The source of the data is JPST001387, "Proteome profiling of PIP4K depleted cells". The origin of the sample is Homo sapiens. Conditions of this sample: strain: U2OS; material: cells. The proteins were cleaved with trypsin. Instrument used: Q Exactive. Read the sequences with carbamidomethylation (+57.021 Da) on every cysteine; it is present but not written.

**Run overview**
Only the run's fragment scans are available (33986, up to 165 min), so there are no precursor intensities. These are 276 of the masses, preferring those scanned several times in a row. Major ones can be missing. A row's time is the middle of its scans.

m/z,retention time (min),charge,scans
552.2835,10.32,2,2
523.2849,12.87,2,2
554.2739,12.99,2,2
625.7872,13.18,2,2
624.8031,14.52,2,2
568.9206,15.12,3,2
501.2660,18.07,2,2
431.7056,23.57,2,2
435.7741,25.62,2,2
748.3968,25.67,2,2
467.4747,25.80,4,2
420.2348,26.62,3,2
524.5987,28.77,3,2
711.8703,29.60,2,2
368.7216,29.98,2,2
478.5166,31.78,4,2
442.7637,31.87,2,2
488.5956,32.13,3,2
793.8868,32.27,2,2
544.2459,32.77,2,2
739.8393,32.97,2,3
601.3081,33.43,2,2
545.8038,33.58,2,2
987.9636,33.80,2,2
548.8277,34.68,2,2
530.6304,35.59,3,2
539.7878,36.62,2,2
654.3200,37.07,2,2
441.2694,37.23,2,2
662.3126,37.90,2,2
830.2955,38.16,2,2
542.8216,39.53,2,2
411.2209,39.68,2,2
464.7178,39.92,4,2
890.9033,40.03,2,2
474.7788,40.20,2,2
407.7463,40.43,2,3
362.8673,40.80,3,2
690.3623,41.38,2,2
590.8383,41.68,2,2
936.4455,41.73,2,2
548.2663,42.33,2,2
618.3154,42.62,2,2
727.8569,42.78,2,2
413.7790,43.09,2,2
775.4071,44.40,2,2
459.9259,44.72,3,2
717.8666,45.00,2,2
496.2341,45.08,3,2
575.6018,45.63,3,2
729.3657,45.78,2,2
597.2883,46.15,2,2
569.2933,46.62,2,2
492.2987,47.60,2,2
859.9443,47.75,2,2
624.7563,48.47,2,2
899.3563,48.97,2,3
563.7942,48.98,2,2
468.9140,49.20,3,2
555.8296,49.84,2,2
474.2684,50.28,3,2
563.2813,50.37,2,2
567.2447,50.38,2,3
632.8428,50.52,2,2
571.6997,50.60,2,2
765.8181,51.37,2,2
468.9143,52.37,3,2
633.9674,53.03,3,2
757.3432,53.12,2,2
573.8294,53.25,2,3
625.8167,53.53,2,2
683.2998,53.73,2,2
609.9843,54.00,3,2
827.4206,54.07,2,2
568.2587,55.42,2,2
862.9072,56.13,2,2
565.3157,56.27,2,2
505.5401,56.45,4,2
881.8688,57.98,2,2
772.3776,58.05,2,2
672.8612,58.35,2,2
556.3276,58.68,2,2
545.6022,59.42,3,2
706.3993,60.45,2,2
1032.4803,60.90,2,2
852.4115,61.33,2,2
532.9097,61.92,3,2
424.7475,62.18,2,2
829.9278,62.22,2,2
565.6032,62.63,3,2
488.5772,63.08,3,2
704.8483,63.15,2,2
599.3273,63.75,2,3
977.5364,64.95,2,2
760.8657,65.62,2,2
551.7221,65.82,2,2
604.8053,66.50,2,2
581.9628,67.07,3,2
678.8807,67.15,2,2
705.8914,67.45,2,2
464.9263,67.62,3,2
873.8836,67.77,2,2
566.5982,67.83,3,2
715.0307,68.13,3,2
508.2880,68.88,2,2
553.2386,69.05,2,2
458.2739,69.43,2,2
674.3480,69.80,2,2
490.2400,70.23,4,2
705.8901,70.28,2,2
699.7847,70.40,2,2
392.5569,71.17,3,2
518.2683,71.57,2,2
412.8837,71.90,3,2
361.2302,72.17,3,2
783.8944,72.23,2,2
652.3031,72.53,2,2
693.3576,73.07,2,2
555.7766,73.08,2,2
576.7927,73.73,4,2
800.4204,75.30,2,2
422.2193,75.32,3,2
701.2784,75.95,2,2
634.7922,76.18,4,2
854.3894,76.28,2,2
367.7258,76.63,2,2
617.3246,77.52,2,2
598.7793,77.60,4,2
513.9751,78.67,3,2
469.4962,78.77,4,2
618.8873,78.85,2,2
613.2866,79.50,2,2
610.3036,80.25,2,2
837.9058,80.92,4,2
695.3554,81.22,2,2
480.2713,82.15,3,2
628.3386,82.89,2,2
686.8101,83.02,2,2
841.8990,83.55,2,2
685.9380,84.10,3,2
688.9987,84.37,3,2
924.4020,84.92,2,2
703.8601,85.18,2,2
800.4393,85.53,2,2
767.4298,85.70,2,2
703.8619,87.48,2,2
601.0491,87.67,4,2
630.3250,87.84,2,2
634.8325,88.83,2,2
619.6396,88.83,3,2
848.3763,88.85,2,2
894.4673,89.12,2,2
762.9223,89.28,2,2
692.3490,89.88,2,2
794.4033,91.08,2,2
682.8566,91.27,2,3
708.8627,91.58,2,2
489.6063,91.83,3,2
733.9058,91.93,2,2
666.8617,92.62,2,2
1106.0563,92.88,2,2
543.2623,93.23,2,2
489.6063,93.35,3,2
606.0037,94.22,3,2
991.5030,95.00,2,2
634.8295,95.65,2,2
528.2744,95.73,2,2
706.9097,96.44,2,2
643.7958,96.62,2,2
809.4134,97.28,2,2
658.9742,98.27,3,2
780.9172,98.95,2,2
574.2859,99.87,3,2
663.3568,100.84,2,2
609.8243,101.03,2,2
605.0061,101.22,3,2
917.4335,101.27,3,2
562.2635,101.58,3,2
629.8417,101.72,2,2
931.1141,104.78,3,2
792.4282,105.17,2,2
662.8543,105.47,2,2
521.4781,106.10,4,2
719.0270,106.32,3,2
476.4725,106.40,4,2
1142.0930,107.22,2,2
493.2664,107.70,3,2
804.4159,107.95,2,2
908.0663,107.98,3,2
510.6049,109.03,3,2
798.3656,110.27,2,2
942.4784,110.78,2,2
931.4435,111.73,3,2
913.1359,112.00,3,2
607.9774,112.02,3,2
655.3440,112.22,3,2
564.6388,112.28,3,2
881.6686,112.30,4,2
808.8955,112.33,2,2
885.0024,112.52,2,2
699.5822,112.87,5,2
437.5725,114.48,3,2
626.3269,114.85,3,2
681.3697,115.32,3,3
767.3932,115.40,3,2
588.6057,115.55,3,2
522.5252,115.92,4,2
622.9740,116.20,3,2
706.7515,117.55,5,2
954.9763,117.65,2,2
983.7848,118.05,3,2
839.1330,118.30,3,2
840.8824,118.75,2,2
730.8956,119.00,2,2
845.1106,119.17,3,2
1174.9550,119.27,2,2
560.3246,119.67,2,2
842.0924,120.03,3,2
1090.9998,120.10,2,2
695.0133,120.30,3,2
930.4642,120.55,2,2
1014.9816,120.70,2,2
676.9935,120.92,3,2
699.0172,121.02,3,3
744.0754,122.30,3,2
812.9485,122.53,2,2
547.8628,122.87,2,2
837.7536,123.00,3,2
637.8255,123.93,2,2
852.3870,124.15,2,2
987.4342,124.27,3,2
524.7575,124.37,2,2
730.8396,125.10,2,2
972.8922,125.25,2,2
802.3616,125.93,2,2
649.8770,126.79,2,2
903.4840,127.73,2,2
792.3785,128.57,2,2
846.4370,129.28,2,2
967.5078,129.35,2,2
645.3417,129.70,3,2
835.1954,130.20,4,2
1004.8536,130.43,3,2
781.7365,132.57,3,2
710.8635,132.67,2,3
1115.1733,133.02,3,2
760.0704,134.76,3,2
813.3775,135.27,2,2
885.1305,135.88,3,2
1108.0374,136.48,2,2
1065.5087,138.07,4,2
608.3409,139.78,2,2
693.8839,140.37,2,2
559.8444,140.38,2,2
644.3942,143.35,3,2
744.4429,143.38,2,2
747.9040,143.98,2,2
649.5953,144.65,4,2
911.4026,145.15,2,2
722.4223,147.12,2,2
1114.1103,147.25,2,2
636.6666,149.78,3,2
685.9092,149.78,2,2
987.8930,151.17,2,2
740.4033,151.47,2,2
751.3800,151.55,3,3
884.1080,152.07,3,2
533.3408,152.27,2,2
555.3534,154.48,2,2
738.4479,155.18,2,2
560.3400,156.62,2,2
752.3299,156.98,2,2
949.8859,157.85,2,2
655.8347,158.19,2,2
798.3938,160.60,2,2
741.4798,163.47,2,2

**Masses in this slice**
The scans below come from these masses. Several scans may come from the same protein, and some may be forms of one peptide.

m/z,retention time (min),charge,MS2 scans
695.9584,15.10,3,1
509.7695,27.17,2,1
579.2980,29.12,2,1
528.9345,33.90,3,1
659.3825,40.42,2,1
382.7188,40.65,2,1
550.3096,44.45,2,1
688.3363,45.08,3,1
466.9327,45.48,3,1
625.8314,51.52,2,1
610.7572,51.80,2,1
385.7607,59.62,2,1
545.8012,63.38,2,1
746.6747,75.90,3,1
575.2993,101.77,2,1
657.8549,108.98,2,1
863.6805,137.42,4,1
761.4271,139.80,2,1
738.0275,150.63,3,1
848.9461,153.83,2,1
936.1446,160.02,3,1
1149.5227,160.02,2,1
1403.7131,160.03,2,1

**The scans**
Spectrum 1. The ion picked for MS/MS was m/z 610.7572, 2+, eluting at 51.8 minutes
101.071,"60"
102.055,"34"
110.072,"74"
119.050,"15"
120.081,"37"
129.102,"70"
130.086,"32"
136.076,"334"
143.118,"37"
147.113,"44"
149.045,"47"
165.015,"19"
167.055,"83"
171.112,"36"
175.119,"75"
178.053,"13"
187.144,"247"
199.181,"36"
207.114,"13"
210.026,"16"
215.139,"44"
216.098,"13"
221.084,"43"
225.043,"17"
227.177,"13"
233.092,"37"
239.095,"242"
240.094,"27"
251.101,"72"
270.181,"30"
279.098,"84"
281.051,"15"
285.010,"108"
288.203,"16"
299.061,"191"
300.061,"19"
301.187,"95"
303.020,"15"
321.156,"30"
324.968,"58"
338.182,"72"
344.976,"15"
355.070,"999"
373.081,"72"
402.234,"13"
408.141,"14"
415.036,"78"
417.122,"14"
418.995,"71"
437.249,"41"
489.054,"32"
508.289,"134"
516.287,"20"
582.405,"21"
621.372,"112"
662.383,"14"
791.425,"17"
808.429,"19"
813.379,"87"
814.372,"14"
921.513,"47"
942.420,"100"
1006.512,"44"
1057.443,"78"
Marked peaks:
imm. E: 102.06
imm. F: 120.08
y1-H2O: 129.10
y1-NH3: 130.09
imm. Y: 136.08
y1: 147.11
a2: 251.10
b2: 279.10
b3: 408.14
y6: 813.38
y7: 942.42
y8: 1057.44
Likeliest peptide: YDECCKAFK, firm
From: Zinc finger protein 257 (ZNF257, Q9Y2Q1)

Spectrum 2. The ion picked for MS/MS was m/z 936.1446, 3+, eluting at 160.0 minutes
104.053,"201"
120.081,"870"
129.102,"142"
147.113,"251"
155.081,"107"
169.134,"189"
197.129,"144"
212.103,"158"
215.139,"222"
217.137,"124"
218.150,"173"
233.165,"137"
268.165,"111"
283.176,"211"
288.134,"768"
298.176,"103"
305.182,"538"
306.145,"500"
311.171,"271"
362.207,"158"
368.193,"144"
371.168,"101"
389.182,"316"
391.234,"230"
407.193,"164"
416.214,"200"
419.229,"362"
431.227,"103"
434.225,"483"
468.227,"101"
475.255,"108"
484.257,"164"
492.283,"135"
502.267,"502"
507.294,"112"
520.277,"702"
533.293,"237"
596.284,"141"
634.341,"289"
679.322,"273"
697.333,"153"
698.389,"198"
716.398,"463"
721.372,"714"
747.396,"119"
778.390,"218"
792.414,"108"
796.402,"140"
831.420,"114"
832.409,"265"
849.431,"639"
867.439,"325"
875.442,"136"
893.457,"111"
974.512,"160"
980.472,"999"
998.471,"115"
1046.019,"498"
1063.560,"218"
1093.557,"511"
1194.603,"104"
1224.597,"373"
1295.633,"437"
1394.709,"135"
Marked peaks:
imm. M: 104.05
imm. F: 120.08
y1-H2O: 129.10
y1: 147.11
internal PG: 155.08
internal PV-CO: 169.13
internal PV: 197.13
internal PGG: 212.10
internal IT: 215.14
y2: 218.15
b3-H2O: 288.13
internal TPV: 298.18
y3: 305.18
b3: 306.15
internal VPGG: 311.17
internal FIT: 362.21
internal PGGVG: 368.19
a4: 391.23
y4-H2O: 416.21
b4: 419.23
y4: 434.23
a5: 492.28
b5-H2O: 502.27
internal PVPGGV: 507.29
b5: 520.28
y5: 533.29
y6: 634.34
b7-H2O: 698.39
b7: 716.40
y7: 721.37
y8-H2O: 831.42
y8-NH3: 832.41
y8: 849.43
y9: 980.47
y21 2+: 1046.02
y10: 1093.56
y24 2+: 1194.60
y11: 1224.60
y12: 1295.63
y13: 1394.71
Likeliest peptide: ASFITPVPGGVGPMTVAMLMQSTVESAK, firm
From: C-1-tetrahydrofolate synthase, cytoplasmic (MTHFD1, P11586)

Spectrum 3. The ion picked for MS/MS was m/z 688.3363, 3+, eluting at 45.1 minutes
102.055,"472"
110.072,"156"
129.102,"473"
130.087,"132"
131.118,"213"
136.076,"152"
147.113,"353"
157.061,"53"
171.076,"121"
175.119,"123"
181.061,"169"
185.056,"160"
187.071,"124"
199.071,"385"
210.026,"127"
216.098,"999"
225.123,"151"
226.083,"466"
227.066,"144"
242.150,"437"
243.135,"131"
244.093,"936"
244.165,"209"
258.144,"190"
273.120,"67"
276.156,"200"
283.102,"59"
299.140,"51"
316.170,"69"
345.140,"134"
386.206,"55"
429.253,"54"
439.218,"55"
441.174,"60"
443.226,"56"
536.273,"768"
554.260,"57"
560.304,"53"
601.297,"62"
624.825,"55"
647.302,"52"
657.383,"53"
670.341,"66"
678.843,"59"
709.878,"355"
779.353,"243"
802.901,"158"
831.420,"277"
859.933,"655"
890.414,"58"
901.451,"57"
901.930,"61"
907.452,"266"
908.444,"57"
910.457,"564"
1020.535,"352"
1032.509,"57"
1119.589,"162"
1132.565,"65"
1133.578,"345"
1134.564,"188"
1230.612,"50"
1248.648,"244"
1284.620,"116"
Marked peaks:
imm. E: 102.06
y1-H2O: 129.10
y1-NH3: 130.09
imm. Y: 136.08
y1: 147.11
internal GE: 187.07
a2: 216.10
internal IE-H2O: 225.12
b2-H2O: 226.08
b2-NH3: 227.07
internal IE: 243.14
b2: 244.09
y2-H2O: 258.14
internal TGGG: 273.12
y2: 276.16
b3: 345.14
y3: 439.22
b5-H2O: 441.17
y4: 536.27
y9 2+: 560.30
y10 2+: 624.83
y5-H2O: 647.30
y12 2+: 709.88
y6: 779.35
y15 2+: 831.42
y16 2+: 859.93
y17-H2O 2+: 901.45
y7: 907.45
y17 2+: 910.46
y8: 1020.54
y10: 1248.65
Likeliest peptide: NETGGGEGIEVLKNEPYEK, firm
From: Phosphatidylinositol transfer protein beta isoform (PITPNB, P48739)

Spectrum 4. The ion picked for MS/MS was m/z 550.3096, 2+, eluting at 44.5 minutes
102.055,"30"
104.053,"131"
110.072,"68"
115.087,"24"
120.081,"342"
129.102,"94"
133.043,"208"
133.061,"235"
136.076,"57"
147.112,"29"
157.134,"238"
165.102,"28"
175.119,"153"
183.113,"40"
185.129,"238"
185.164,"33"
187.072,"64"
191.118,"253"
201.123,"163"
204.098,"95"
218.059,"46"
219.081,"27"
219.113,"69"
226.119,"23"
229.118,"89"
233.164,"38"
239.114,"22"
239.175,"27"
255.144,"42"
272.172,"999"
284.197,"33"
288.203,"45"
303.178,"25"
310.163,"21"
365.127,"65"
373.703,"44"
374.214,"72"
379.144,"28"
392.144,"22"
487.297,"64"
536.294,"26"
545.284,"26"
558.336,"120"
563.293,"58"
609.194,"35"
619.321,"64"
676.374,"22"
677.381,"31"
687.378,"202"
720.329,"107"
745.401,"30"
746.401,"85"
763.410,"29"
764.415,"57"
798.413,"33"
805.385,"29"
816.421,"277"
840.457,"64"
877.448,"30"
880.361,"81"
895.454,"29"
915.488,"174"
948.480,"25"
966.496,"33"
Marked peaks:
imm. E: 102.06
a2: 157.13
y1: 175.12
b2: 185.13
b3: 284.20
y2: 303.18
y3: 374.21
y4: 487.30
y5: 558.34
y6: 687.38
y7-H2O: 798.41
y7: 816.42
y8: 915.49
Likeliest peptide: ALVEEALAQR, firm
From: MYG1 exonuclease (MYG1, Q9HB07)

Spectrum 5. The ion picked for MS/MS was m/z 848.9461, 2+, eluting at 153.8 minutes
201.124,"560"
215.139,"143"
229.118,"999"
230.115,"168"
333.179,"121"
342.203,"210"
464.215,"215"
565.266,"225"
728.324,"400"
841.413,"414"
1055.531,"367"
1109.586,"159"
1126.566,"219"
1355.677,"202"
Marked peaks:
a2: 201.12
internal IT: 215.14
b2: 229.12
internal TQ: 230.12
y3: 333.18
b3: 342.20
y4: 464.22
y5: 565.27
y6: 728.32
y7: 841.41
y9: 1055.53
y10: 1126.57
y12: 1355.68
Likeliest peptide: DLITQATLLYTMADK, firm
From: RNA polymerase-associated protein CTR9 homolog (CTR9, Q6PD62)

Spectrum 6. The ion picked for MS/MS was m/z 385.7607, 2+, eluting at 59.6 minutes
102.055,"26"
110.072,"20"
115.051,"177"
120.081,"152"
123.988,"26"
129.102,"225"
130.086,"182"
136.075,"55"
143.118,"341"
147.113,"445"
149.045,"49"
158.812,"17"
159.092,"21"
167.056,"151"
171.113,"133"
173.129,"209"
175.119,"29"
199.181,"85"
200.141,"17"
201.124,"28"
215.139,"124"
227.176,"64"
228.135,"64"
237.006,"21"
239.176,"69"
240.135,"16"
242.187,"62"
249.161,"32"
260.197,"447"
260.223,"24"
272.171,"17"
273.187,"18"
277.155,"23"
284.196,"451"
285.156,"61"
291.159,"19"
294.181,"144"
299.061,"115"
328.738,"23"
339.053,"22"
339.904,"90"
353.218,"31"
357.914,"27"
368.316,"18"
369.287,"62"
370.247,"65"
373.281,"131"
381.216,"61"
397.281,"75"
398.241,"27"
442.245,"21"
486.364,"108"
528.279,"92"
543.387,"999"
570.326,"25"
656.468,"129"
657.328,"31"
Marked peaks:
b2: 115.05
y1-H2O: 129.10
y1-NH3: 130.09
internal GL-CO: 143.12
y1: 147.11
internal GL: 171.11
internal LI-CO: 199.18
a3: 200.14
internal LI: 227.18
b3: 228.14
y2-H2O: 242.19
y2: 260.20
internal LGL: 284.20
b4: 285.16
y6 2+: 328.74
a5: 370.25
y3: 373.28
internal LGLI: 397.28
b5: 398.24
y4: 486.36
y5: 543.39
y6: 656.47
Likeliest peptide: GGLGLILK, firm
From: 26S proteasome non-ATPase regulatory subunit 10 (PSMD10, O75832)

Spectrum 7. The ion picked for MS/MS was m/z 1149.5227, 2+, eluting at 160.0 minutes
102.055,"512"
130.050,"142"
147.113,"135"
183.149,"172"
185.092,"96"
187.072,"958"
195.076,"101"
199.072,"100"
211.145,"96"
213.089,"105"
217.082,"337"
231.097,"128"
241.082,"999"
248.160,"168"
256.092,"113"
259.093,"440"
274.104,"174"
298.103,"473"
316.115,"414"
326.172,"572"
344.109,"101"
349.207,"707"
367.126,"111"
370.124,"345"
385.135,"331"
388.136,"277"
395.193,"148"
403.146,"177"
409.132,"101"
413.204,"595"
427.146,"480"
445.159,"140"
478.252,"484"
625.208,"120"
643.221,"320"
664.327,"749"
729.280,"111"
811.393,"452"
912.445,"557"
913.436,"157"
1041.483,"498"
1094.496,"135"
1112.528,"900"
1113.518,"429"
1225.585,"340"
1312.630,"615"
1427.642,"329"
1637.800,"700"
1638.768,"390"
Marked peaks:
a1: 102.06
y1: 147.11
internal PL-CO: 183.15
internal SP: 185.09
internal EG: 187.07
internal ES-H2O: 199.07
internal PL: 211.15
internal ES: 217.08
a2: 231.10
b2-H2O: 241.08
y2: 248.16
internal GES-H2O: 256.09
b2: 259.09
internal GES: 274.10
internal EEG-H2O: 298.10
internal EEG: 316.12
internal PLD: 326.17
y3: 349.21
b3-H2O: 370.12
b3: 388.14
internal EGES: 403.15
internal SPLD: 413.20
b4-H2O: 427.15
b4: 445.16
y4: 478.25
b6-H2O: 643.22
y5: 664.33
y6: 811.39
y7: 912.45
y8: 1041.48
y9-H2O: 1094.50
y9: 1112.53
y11: 1312.63
y12: 1427.64
y14: 1637.80
Likeliest peptide: EEEGESPLDSLAETFWETTK, firm
From: Tripeptidyl-peptidase 2 (TPP2, P29144)

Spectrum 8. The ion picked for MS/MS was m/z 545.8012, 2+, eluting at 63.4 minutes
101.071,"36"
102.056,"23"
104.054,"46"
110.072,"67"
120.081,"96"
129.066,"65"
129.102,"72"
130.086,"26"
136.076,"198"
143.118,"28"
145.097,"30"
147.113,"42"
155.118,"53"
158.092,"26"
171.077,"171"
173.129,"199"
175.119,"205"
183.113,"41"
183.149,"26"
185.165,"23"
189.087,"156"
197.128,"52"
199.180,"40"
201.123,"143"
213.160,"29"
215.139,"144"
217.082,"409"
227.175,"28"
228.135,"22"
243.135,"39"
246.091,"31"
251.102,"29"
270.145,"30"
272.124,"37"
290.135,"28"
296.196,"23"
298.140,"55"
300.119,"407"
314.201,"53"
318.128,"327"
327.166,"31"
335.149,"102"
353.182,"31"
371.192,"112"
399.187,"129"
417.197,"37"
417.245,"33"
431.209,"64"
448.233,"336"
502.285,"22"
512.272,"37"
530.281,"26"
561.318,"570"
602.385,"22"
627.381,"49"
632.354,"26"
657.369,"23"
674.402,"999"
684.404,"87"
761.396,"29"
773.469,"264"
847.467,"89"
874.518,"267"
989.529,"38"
Marked peaks:
y1-NH3: 158.09
internal TV-CO: 173.13
y1: 175.12
internal TV-H2O: 183.11
internal VL-CO: 185.17
a2: 189.09
internal LI-CO: 199.18
internal TV: 201.12
internal VL: 213.16
b2: 217.08
internal LI: 227.18
a3: 290.14
b3-H2O: 300.12
b3: 318.13
y2: 335.15
b4-H2O: 399.19
b4: 417.20
y3-NH3: 431.21
y3: 448.23
a5: 502.29
b5-H2O: 512.27
b5: 530.28
y4: 561.32
y5-NH3: 657.37
y5: 674.40
y6: 773.47
y7: 874.52
Likeliest peptide: TDTVLILCR, firm
From: Calcyclin-binding protein (CACYBP, Q9HB71)

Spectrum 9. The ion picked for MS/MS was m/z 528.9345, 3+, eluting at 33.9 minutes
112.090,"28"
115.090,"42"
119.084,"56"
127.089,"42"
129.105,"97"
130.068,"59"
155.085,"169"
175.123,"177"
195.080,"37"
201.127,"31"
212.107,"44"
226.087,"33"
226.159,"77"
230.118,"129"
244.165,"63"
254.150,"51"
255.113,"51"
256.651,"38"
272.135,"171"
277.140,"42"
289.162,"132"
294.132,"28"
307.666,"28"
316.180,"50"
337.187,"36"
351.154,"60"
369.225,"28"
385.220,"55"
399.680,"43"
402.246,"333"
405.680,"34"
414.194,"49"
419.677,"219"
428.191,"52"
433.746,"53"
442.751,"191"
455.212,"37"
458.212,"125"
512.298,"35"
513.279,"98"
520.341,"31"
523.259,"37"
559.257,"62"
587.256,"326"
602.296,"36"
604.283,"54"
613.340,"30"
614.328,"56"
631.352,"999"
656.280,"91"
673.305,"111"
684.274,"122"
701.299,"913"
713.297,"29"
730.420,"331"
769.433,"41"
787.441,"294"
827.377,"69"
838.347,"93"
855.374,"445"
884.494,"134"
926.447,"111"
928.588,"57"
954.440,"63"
Marked peaks:
internal PGV: 254.15
b2: 272.14
y2: 289.16
b4 2+: 294.13
y5-NH3 2+: 307.67
y5 2+: 316.18
b5 2+: 351.15
y3-NH3: 385.22
b6 2+: 399.68
y3: 402.25
b7-NH3 2+: 419.68
b7 2+: 428.19
y8-H2O 2+: 433.75
y8 2+: 442.75
b3: 458.21
y4-NH3: 513.28
p-NH3 3+: 523.26
b4: 587.26
y5-H2O: 613.34
y5-NH3: 614.33
y5: 631.35
a5: 673.31
b5-NH3: 684.27
b5: 701.30
y6: 730.42
y7-H2O: 769.43
y7: 787.44
a7: 827.38
b7-NH3: 838.35
b7: 855.37
y8: 884.49
a8: 926.45
b8: 954.44
Likeliest peptide: RDWENPGVTQLNR, firm
From: Beta-galactosidase (lacZ, P00722, Escherichia coli)

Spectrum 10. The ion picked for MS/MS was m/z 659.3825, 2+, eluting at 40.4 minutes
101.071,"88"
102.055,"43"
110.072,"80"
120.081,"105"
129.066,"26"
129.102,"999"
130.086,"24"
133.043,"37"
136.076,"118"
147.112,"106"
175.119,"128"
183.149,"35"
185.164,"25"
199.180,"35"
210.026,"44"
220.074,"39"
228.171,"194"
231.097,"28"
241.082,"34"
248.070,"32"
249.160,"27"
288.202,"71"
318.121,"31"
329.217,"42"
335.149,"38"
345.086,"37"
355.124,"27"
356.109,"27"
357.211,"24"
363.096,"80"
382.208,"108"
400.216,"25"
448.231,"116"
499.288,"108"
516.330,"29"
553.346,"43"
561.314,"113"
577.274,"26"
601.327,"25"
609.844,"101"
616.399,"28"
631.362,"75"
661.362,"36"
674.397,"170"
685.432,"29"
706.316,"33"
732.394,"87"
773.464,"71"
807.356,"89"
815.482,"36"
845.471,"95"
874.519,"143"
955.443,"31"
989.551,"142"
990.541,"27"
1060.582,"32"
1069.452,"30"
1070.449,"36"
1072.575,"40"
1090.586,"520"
Against scan 8, the neutral mass is about 227.16 Da heavier. Shared peaks include scan 8's y1, y2, y3, y4, y5, y6 and y7.
Marked peaks:
imm. C(cam): 133.04
y1: 175.12
b2: 228.17
y2-NH3: 318.12
b3: 329.22
y2: 335.15
y3: 448.23
y4: 561.31
y10-NH3 2+: 601.33
y10 2+: 609.84
y5: 674.40
y6: 773.46
y7: 874.52
y8: 989.55
y9-H2O: 1072.58
y9: 1090.59
Likeliest peptide: VKTDTVLILCR, firm
From: Calcyclin-binding protein (CACYBP, Q9HB71)

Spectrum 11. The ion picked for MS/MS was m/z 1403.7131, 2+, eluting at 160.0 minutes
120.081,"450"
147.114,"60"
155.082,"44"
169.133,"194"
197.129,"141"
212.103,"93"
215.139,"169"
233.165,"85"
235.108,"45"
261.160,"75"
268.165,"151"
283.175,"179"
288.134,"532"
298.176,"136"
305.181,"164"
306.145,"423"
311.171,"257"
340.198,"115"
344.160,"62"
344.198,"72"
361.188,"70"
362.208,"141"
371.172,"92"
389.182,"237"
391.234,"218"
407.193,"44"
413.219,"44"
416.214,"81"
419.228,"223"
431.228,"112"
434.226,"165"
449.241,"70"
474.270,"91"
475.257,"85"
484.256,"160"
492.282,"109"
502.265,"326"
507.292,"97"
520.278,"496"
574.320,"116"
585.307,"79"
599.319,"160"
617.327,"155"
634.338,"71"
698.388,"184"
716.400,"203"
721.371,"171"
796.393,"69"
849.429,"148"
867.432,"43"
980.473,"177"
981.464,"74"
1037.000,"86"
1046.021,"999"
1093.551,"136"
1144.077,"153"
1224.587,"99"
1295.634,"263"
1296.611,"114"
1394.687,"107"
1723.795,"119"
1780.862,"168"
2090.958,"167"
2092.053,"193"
Same neutral mass as scan 2, at another charge and at about the same time. Recurring here: that scan's y7, y8, y9, y10, y11, y12, y13 and y21 2+.
Marked peaks:
imm. F: 120.08
y1: 147.11
internal PG: 155.08
internal PV-CO: 169.13
internal PV: 197.13
internal PGG: 212.10
internal IT: 215.14
internal FI-CO: 233.17
internal SF: 235.11
internal FI: 261.16
b3-H2O: 288.13
internal TPV: 298.18
y3: 305.18
b3: 306.15
internal VPGG: 311.17
internal FIT-H2O: 344.20
internal FIT: 362.21
a4: 391.23
y4-H2O: 416.21
b4: 419.23
y4: 434.23
internal SFIT: 449.24
a5: 492.28
b5-H2O: 502.27
internal PVPGGV: 507.29
b5: 520.28
b6-H2O: 599.32
b6: 617.33
y6: 634.34
b7-H2O: 698.39
b7: 716.40
y7: 721.37
y8: 849.43
y9: 980.47
y21-H2O 2+: 1037.00
y21 2+: 1046.02
y10: 1093.55
y23 2+: 1144.08
y11: 1224.59
y12: 1295.63
y13: 1394.69
y17: 1780.86
Likeliest peptide: ASFITPVPGGVGPMTVAMLMQSTVESAK, firm
From: C-1-tetrahydrofolate synthase, cytoplasmic (MTHFD1, P11586)

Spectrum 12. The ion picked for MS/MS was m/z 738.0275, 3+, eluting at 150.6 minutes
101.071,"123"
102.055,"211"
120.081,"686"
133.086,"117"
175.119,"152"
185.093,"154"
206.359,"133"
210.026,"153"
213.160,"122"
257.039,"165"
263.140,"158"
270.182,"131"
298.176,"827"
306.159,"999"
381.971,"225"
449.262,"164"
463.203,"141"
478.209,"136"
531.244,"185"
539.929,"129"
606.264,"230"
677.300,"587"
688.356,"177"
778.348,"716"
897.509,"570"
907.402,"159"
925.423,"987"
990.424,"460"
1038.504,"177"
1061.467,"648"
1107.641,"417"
Marked peaks:
imm. Q: 101.07
imm. E: 102.06
imm. F: 120.08
y1: 175.12
y2: 306.16
y4: 478.21
y5: 606.26
y6: 677.30
y7: 778.35
y8-H2O: 907.40
y8: 925.42
b9: 990.42
y9: 1038.50
b10: 1061.47
Likeliest peptide: VPYTDDGLEAIIFTAQGDMR, firm
From: Replication factor C subunit 2 (RFC2, P35250)

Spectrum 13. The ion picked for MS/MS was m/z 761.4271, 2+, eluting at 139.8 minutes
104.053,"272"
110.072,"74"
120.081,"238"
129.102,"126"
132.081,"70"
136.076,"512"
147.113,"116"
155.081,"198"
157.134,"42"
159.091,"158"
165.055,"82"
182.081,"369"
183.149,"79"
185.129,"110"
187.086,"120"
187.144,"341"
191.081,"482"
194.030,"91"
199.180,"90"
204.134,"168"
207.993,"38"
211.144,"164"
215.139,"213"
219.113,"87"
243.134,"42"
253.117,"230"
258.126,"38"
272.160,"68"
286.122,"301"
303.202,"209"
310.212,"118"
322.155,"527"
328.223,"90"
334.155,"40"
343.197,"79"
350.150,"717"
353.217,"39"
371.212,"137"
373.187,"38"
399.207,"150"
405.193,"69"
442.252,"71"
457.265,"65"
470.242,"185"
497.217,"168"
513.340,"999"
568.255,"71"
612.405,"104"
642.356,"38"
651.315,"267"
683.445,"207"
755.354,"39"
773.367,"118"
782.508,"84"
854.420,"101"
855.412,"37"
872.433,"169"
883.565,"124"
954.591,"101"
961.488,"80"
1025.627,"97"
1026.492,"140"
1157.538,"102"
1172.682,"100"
Marked peaks:
imm. F: 120.08
y1-H2O: 129.10
imm. Y: 136.08
y1: 147.11
imm. W: 159.09
internal PL-CO: 183.15
y2: 204.13
internal PL: 211.14
internal FA: 219.11
internal ATV: 272.16
y3: 303.20
internal VPL: 310.21
a2: 322.16
internal WF: 334.16
internal AATV: 343.20
b2: 350.15
internal WFA: 405.19
b3: 497.22
y5: 513.34
b4: 568.26
y6: 612.41
y7: 683.45
y8: 782.51
y9: 883.57
y10: 954.59
y11: 1025.63
y12: 1172.68
Likeliest peptide: YWFAATVAVPLVGK, firm
From: Derlin-1 (DERL1, Q9BUN8)

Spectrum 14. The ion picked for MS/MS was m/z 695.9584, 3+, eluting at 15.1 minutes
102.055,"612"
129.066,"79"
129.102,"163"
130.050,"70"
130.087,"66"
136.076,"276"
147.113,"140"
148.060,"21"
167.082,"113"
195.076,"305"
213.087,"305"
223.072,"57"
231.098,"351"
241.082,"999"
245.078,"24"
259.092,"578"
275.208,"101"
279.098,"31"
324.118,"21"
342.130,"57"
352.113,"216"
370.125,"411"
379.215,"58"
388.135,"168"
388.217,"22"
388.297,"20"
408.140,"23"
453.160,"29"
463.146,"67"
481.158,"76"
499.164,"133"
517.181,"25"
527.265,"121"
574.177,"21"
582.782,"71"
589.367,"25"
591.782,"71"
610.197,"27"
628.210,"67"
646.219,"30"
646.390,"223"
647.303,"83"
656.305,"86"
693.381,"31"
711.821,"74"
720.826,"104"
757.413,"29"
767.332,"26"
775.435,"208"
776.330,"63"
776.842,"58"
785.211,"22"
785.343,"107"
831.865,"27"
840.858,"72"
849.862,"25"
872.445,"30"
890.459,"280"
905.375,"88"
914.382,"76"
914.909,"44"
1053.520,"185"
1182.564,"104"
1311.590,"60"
Marked peaks:
a1: 102.06
y1-H2O: 129.10
y1-NH3: 130.09
imm. Y: 136.08
y1: 147.11
a2: 231.10
b2-H2O: 241.08
internal DE: 245.08
b2: 259.09
y2: 275.21
internal YD: 279.10
b3-H2O: 370.13
y7-H2O 2+: 379.22
b3: 388.14
y7 2+: 388.22
y3: 388.30
internal EYD: 408.14
b4-H2O: 499.16
b4: 517.18
y9 2+: 527.27
y10-H2O 2+: 582.78
y5: 589.37
y10 2+: 591.78
b5-H2O: 628.21
b5: 646.22
y6: 646.39
y11-H2O 2+: 647.30
y11 2+: 656.31
y12-H2O 2+: 711.82
y12 2+: 720.83
y7-H2O: 757.41
y7: 775.44
y13-H2O 2+: 776.33
y13-NH3 2+: 776.84
y13 2+: 785.34
y14-H2O 2+: 840.86
y14 2+: 849.86
y8-H2O: 872.45
y8: 890.46
y15-H2O 2+: 905.38
y15 2+: 914.38
y9: 1053.52
y10: 1182.56
y11: 1311.59
Likeliest peptide: EEEEEEEEYDEGSNLKK, firm
From: Malectin (MLEC, Q14165)

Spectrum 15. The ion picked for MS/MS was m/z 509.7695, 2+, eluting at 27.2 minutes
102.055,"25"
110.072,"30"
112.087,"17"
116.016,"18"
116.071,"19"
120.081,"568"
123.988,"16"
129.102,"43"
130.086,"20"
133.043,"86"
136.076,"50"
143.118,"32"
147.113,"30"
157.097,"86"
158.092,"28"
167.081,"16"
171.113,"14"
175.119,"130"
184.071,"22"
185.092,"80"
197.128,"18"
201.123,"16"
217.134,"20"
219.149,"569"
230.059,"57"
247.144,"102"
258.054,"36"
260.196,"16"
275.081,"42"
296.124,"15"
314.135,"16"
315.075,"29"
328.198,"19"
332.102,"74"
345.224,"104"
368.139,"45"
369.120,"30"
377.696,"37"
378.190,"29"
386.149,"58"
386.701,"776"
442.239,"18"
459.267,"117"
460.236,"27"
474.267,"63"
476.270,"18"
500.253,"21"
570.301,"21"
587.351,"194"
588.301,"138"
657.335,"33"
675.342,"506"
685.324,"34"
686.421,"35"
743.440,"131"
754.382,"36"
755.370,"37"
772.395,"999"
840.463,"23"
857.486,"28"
Marked peaks:
imm. E: 102.06
imm. R-NH3: 112.09
imm. F: 120.08
internal GL-CO: 143.12
internal PS-CO: 157.10
y1-NH3: 158.09
internal PS-H2O: 167.08
internal GL: 171.11
y1: 175.12
internal PS: 185.09
a2: 219.15
b2: 247.14
internal PSE-H2O: 296.12
internal PSE: 314.14
y3-NH3: 328.20
y3: 345.22
y7-H2O 2+: 377.70
y7-NH3 2+: 378.19
y7 2+: 386.70
y4-NH3: 442.24
y4: 459.27
y8 2+: 460.24
y5-H2O: 570.30
y6-H2O: 657.34
y6: 675.34
y7-H2O: 754.38
y7-NH3: 755.37
y7: 772.40
Likeliest peptide: VFPSENGLR, firm
From: Beta-galactosidase (lacZ, P00722, Escherichia coli)

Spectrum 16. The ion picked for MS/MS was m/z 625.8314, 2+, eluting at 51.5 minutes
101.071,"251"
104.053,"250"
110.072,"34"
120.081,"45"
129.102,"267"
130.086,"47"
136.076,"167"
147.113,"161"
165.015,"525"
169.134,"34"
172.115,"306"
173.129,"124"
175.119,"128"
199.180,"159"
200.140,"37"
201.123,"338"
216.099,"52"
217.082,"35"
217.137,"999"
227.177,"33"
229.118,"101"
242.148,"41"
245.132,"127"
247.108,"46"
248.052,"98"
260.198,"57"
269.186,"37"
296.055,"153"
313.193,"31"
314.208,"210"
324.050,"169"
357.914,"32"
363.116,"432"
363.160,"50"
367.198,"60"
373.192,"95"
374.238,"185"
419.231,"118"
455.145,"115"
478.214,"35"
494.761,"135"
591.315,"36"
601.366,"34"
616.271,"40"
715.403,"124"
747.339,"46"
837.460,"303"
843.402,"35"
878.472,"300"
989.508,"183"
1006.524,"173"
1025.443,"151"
Marked peaks:
imm. Q: 101.07
imm. M: 104.05
y1-H2O: 129.10
y1-NH3: 130.09
imm. Y: 136.08
y1: 147.11
a2: 217.14
b2: 245.13
y2: 260.20
b3: 373.19
y3: 374.24
y5: 601.37
y6: 715.40
y7: 878.47
y8-NH3: 989.51
y8: 1006.52
Likeliest peptide: MIQYNNLNLK, firm
From: C-1-tetrahydrofolate synthase, cytoplasmic (MTHFD1, P11586)

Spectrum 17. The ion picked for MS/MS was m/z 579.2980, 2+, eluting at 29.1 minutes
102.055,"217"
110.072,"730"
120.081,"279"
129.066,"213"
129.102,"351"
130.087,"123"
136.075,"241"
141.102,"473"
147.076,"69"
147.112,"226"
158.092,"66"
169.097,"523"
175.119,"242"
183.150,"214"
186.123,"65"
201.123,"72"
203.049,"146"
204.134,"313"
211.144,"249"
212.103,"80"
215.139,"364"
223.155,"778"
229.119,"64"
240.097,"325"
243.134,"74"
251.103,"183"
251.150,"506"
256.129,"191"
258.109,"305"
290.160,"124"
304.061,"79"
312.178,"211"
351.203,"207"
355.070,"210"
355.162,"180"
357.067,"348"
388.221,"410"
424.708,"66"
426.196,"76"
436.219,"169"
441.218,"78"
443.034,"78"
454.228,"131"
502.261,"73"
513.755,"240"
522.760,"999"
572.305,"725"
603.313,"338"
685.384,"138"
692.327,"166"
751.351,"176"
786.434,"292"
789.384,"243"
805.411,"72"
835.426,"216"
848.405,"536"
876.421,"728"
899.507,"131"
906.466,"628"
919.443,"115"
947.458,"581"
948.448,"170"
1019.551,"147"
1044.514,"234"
Marked peaks:
y1-H2O: 129.10
y1-NH3: 130.09
y1: 147.11
a2: 183.15
y2-H2O: 186.12
y2: 204.13
b2: 211.14
internal PAS: 256.13
b4-H2O: 351.20
y4: 388.22
y5: 502.26
y10-H2O 2+: 513.76
y10 2+: 522.76
y6: 603.31
y7: 789.38
y8: 876.42
y9: 947.46
y10: 1044.51
Likeliest peptide: IPASWTNPSGK, good
From: Tripeptidyl-peptidase 2 (TPP2, P29144)

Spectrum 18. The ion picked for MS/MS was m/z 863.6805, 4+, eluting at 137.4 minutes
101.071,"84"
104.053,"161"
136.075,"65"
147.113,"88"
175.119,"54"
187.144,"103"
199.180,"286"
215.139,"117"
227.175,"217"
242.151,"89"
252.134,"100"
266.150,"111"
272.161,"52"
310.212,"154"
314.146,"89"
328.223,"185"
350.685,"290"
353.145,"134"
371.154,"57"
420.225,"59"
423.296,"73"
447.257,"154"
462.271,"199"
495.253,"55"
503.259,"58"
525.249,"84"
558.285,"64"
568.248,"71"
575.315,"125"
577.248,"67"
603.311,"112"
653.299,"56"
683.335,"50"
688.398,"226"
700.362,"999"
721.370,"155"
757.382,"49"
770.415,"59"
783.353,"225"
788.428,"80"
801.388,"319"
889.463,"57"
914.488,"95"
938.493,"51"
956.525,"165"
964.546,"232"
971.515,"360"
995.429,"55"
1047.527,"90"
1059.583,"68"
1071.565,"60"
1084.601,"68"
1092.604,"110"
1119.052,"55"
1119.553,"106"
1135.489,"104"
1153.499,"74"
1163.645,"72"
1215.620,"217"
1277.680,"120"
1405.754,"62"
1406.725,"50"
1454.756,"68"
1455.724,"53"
Marked peaks:
a2: 101.07
imm. M: 104.05
y1: 175.12
internal PPG: 252.13
internal PPA: 266.15
internal GTL: 272.16
y6 2+: 350.69
internal PDGT: 371.15
internal PAPPG: 420.23
internal PPAPV: 462.27
internal PAGTPA: 495.25
b6: 525.25
y5: 603.31
y6-NH3: 683.34
y6: 700.36
b8: 721.37
b10: 889.46
y8: 914.49
y9: 971.52
b12: 1047.53
y10: 1084.60
y22 2+: 1119.05
y22 2+ M+1: 1119.55
b14: 1215.62
y14: 1454.76
y30-NH3 2+: 1455.72
Likeliest peptide: GAMPPAPVPAGTPAPPGPATMMPDGTLGLTPPTTER, good
From: Non-POU domain-containing octamer-binding protein (NONO, Q15233)
Looks chimeric with: IITITGTQDQIQNAQYLLQNSVK (3+, m/z 863.80): y1 147.11, b2 227.18, b3 328.22, y4 447.26, y5 575.32, y6 688.40, y8 964.55, b10 1071.57, y9 1092.60, y10 1163.65, y11 1277.68

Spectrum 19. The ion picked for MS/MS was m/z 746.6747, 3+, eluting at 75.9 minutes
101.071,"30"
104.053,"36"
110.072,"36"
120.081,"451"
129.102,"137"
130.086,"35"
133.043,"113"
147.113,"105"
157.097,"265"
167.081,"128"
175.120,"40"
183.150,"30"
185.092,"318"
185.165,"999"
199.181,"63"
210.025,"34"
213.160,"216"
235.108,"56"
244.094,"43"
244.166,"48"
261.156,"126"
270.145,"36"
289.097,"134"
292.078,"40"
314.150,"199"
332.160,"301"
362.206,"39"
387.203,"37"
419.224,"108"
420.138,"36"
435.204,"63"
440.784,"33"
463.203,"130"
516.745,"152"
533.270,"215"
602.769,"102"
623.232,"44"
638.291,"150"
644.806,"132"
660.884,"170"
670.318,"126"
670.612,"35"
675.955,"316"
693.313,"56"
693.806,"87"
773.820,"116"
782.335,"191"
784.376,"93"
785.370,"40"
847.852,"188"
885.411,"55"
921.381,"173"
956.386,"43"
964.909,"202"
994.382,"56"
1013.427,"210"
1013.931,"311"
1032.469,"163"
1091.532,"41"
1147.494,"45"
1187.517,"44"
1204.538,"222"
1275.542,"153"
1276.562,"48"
Marked peaks:
imm. Q: 101.07
imm. M: 104.05
imm. H: 110.07
imm. F: 120.08
y1-H2O: 129.10
y1-NH3: 130.09
imm. C(cam): 133.04
y1: 147.11
internal PS-CO: 157.10
internal PS-H2O: 167.08
internal PS: 185.09
a2: 185.17
b2: 213.16
internal SF: 235.11
internal AGD: 244.09
y3: 261.16
internal CQ: 289.10
internal MC: 292.08
internal PSF-H2O: 314.15
internal PSF: 332.16
y4: 362.21
y5: 419.22
internal MCQ: 420.14
internal PSFM: 463.20
y10 2+: 516.75
y6: 533.27
y12 2+: 602.77
internal PSFMC: 623.23
y13 2+: 638.29
y7: 670.32
y19 3+: 675.96
y14-H2O 2+: 693.31
y14-NH3 2+: 693.81
y15-NH3 2+: 773.82
y15 2+: 782.34
y8: 784.38
y16 2+: 847.85
y9: 885.41
y17 2+: 921.38
y18-NH3 2+: 956.39
y18 2+: 964.91
y19 2+: 1013.43
y19 2+ M+1: 1013.93
y10: 1032.47
y11: 1147.49
y12-NH3: 1187.52
y12: 1204.54
Likeliest peptide: VIPSFMCQAGDFTNHNGTGGK, firm
From: Peptidyl-prolyl cis-trans isomerase F, mitochondrial (PPIF, P30405)

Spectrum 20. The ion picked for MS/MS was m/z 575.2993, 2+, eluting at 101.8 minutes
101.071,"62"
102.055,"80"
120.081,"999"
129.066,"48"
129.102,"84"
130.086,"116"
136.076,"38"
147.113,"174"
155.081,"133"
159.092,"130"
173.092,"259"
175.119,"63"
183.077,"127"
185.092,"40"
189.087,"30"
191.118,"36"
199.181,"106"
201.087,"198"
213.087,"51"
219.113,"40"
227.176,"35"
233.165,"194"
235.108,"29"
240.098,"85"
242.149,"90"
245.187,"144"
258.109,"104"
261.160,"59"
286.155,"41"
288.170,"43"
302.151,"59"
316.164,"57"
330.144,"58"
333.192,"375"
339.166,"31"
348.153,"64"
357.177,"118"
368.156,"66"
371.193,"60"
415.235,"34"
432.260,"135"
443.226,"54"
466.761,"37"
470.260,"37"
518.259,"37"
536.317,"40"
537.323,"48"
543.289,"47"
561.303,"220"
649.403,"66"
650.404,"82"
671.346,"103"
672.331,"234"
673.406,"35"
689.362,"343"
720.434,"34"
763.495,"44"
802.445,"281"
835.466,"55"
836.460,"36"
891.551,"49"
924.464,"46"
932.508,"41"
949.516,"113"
Marked peaks:
imm. Q: 101.07
a1: 102.06
imm. F: 120.08
y1-H2O: 129.10
y1-NH3: 130.09
y1: 147.11
imm. W: 159.09
a2: 173.09
b2-H2O: 183.08
internal AF-CO: 191.12
b2: 201.09
internal AF: 219.11
internal FL-CO: 233.17
internal QE-H2O: 240.10
internal LQ: 242.15
internal QE: 258.11
internal FL: 261.16
internal VW: 286.16
y2-NH3: 316.16
b3-H2O: 330.14
y2: 333.19
internal QEV-H2O: 339.17
b3: 348.15
internal QEV: 357.18
internal LQE: 371.19
y3-NH3: 415.24
y3: 432.26
b4-H2O: 443.23
internal LQEV: 470.26
internal FLQE: 518.26
y4-H2O: 543.29
y4: 561.30
y5-H2O: 671.35
y5-NH3: 672.33
y5: 689.36
y6: 802.45
y7: 949.52
Likeliest peptide: EAFLQEVWK, firm
From: Valine--tRNA ligase (VARS1, P26640)

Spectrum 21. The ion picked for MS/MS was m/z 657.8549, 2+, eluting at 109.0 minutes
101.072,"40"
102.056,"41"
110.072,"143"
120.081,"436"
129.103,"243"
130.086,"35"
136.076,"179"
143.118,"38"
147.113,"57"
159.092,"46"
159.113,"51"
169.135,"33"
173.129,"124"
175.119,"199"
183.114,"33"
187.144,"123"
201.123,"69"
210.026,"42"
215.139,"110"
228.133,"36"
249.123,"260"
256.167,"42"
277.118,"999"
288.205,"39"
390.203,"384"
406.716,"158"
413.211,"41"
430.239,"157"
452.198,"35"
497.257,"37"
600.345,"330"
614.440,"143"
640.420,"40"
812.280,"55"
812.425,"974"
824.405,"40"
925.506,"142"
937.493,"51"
Marked peaks:
imm. E: 102.06
imm. F: 120.08
y1: 175.12
a2: 249.12
b2: 277.12
b3: 390.20
y8 2+: 406.72
y4-NH3: 413.21
y4: 430.24
b5: 600.35
y8: 812.43
y9: 925.51
Likeliest peptide: FEILPDGLPSAR, firm
From: FERM domain-containing protein 6 (FRMD6, Q96NE9)

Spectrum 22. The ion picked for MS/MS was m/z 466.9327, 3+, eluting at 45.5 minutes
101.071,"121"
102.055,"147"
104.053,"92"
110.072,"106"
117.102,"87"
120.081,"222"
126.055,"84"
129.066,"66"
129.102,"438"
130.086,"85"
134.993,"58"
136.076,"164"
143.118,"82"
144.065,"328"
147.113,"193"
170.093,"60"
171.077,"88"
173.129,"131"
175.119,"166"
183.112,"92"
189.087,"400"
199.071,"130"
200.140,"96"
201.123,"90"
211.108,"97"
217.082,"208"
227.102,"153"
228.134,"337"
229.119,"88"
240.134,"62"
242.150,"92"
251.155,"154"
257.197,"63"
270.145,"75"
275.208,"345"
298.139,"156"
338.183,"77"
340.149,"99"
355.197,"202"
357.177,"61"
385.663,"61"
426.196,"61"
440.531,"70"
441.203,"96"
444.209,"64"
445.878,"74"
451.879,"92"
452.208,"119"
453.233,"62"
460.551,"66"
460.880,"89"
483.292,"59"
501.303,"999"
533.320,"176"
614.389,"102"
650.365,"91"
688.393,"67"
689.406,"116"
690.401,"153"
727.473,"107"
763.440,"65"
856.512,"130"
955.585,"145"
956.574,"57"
Marked peaks:
imm. Q: 101.07
imm. E: 102.06
y1-H2O: 129.10
y1-NH3: 130.09
y1: 147.11
internal TV-CO: 173.13
internal TV-H2O: 183.11
a2: 189.09
b2-H2O: 199.07
internal VQ-CO: 200.14
internal TV: 201.12
internal VE-H2O: 211.11
b2: 217.08
internal PE: 227.10
internal VQ: 228.13
internal VE: 229.12
y4-H2O 2+: 242.15
y4 2+: 251.16
y2-H2O: 257.20
y2: 275.21
b3-H2O: 298.14
internal PEK: 355.20
internal QVE: 357.18
b4-H2O: 426.20
b4: 444.21
y4-H2O: 483.29
y4: 501.30
y9-H2O 2+: 533.32
y5: 614.39
y6: 727.47
y7: 856.51
y8: 955.59
Likeliest peptide: DTVQVELIPEKK, firm
From: Sorting nexin-8 (SNX8, Q9Y5X2)

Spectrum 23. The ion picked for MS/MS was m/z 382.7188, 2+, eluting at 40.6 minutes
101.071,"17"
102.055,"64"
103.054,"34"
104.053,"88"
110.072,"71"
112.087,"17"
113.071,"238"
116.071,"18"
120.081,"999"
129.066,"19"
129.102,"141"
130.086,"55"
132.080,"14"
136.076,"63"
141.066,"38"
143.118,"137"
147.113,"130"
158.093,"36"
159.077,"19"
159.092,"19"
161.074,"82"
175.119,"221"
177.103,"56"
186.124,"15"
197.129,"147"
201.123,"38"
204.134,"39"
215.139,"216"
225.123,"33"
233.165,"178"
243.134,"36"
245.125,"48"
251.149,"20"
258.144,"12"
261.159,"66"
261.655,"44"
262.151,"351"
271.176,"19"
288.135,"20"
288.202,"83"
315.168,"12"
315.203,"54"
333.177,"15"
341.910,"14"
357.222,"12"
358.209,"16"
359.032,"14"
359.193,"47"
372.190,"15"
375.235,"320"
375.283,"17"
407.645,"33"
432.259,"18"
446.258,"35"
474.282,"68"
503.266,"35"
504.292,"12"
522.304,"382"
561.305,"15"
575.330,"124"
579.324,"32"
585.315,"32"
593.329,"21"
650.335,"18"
Marked peaks:
imm. E: 102.06
imm. F: 120.08
y1-H2O: 129.10
y1-NH3: 130.09
y1: 147.11
b2: 186.12
b3: 315.17
b4: 372.19
y5-H2O: 561.31
y5: 579.32
Likeliest peptide: KGEGVFK, good
From: BBSome complex member BBS7 (BBS7, Q8IWZ6)

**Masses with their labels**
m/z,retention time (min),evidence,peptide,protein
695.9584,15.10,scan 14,EEEEEEEEYDEGSNLKK,MLEC
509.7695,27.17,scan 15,VFPSENGLR,lacZ
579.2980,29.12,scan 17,IPASWTNPSGK,TPP2
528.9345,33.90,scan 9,RDWENPGVTQLNR,lacZ
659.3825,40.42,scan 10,VKTDTVLILCR,CACYBP
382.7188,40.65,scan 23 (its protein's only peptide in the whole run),KGEGVFK,BBS7 (rests on one peptide)
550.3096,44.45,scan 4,ALVEEALAQR,MYG1
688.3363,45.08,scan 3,NETGGGEGIEVLKNEPYEK,PITPNB
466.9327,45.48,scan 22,DTVQVELIPEKK,SNX8
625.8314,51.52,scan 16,MIQYNNLNLK,MTHFD1
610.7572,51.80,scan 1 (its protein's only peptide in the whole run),YDECCKAFK,ZNF257 (rests on one peptide)
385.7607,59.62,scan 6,GGLGLILK,PSMD10
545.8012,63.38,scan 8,TDTVLILCR,CACYBP
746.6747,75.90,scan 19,VIPSFMCQAGDFTNHNGTGGK,PPIF
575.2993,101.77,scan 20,EAFLQEVWK,VARS1
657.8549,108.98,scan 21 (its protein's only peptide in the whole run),FEILPDGLPSAR,FRMD6 (rests on one peptide)
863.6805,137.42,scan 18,GAMPPAPVPAGTPAPPGPATMMPDGTLGLTPPTTER,NONO
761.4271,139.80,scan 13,YWFAATVAVPLVGK,DERL1
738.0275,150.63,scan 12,VPYTDDGLEAIIFTAQGDMR,RFC2
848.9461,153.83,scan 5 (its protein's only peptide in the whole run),DLITQATLLYTMADK,CTR9 (rests on one peptide)
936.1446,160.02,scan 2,ASFITPVPGGVGPMTVAMLMQSTVESAK,MTHFD1
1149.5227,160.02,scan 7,EEEGESPLDSLAETFWETTK,TPP2
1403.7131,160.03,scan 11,ASFITPVPGGVGPMTVAMLMQSTVESAK,MTHFD1

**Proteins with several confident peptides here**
- Scans 2, 11 and 16: 2 peptides of C-1-tetrahydrofolate synthase, cytoplasmic (MTHFD1, P11586). These scans cover residues 265-292 and 304-313 of its 935 residues.
- Scans 7 and 17: 2 peptides of Tripeptidyl-peptidase 2 (TPP2, P29144). These scans cover residues 99-109 and 1153-1172 of its 1249 residues.
- Scans 8 and 10: 2 peptides of Calcyclin-binding protein (CACYBP, Q9HB71). These scans cover residues 145-155 of its 228 residues.
- Scans 9 and 15: 2 peptides of Beta-galactosidase (lacZ, P00722, Escherichia coli). These scans cover residues 15-27 and 931-939 of its 1024 residues.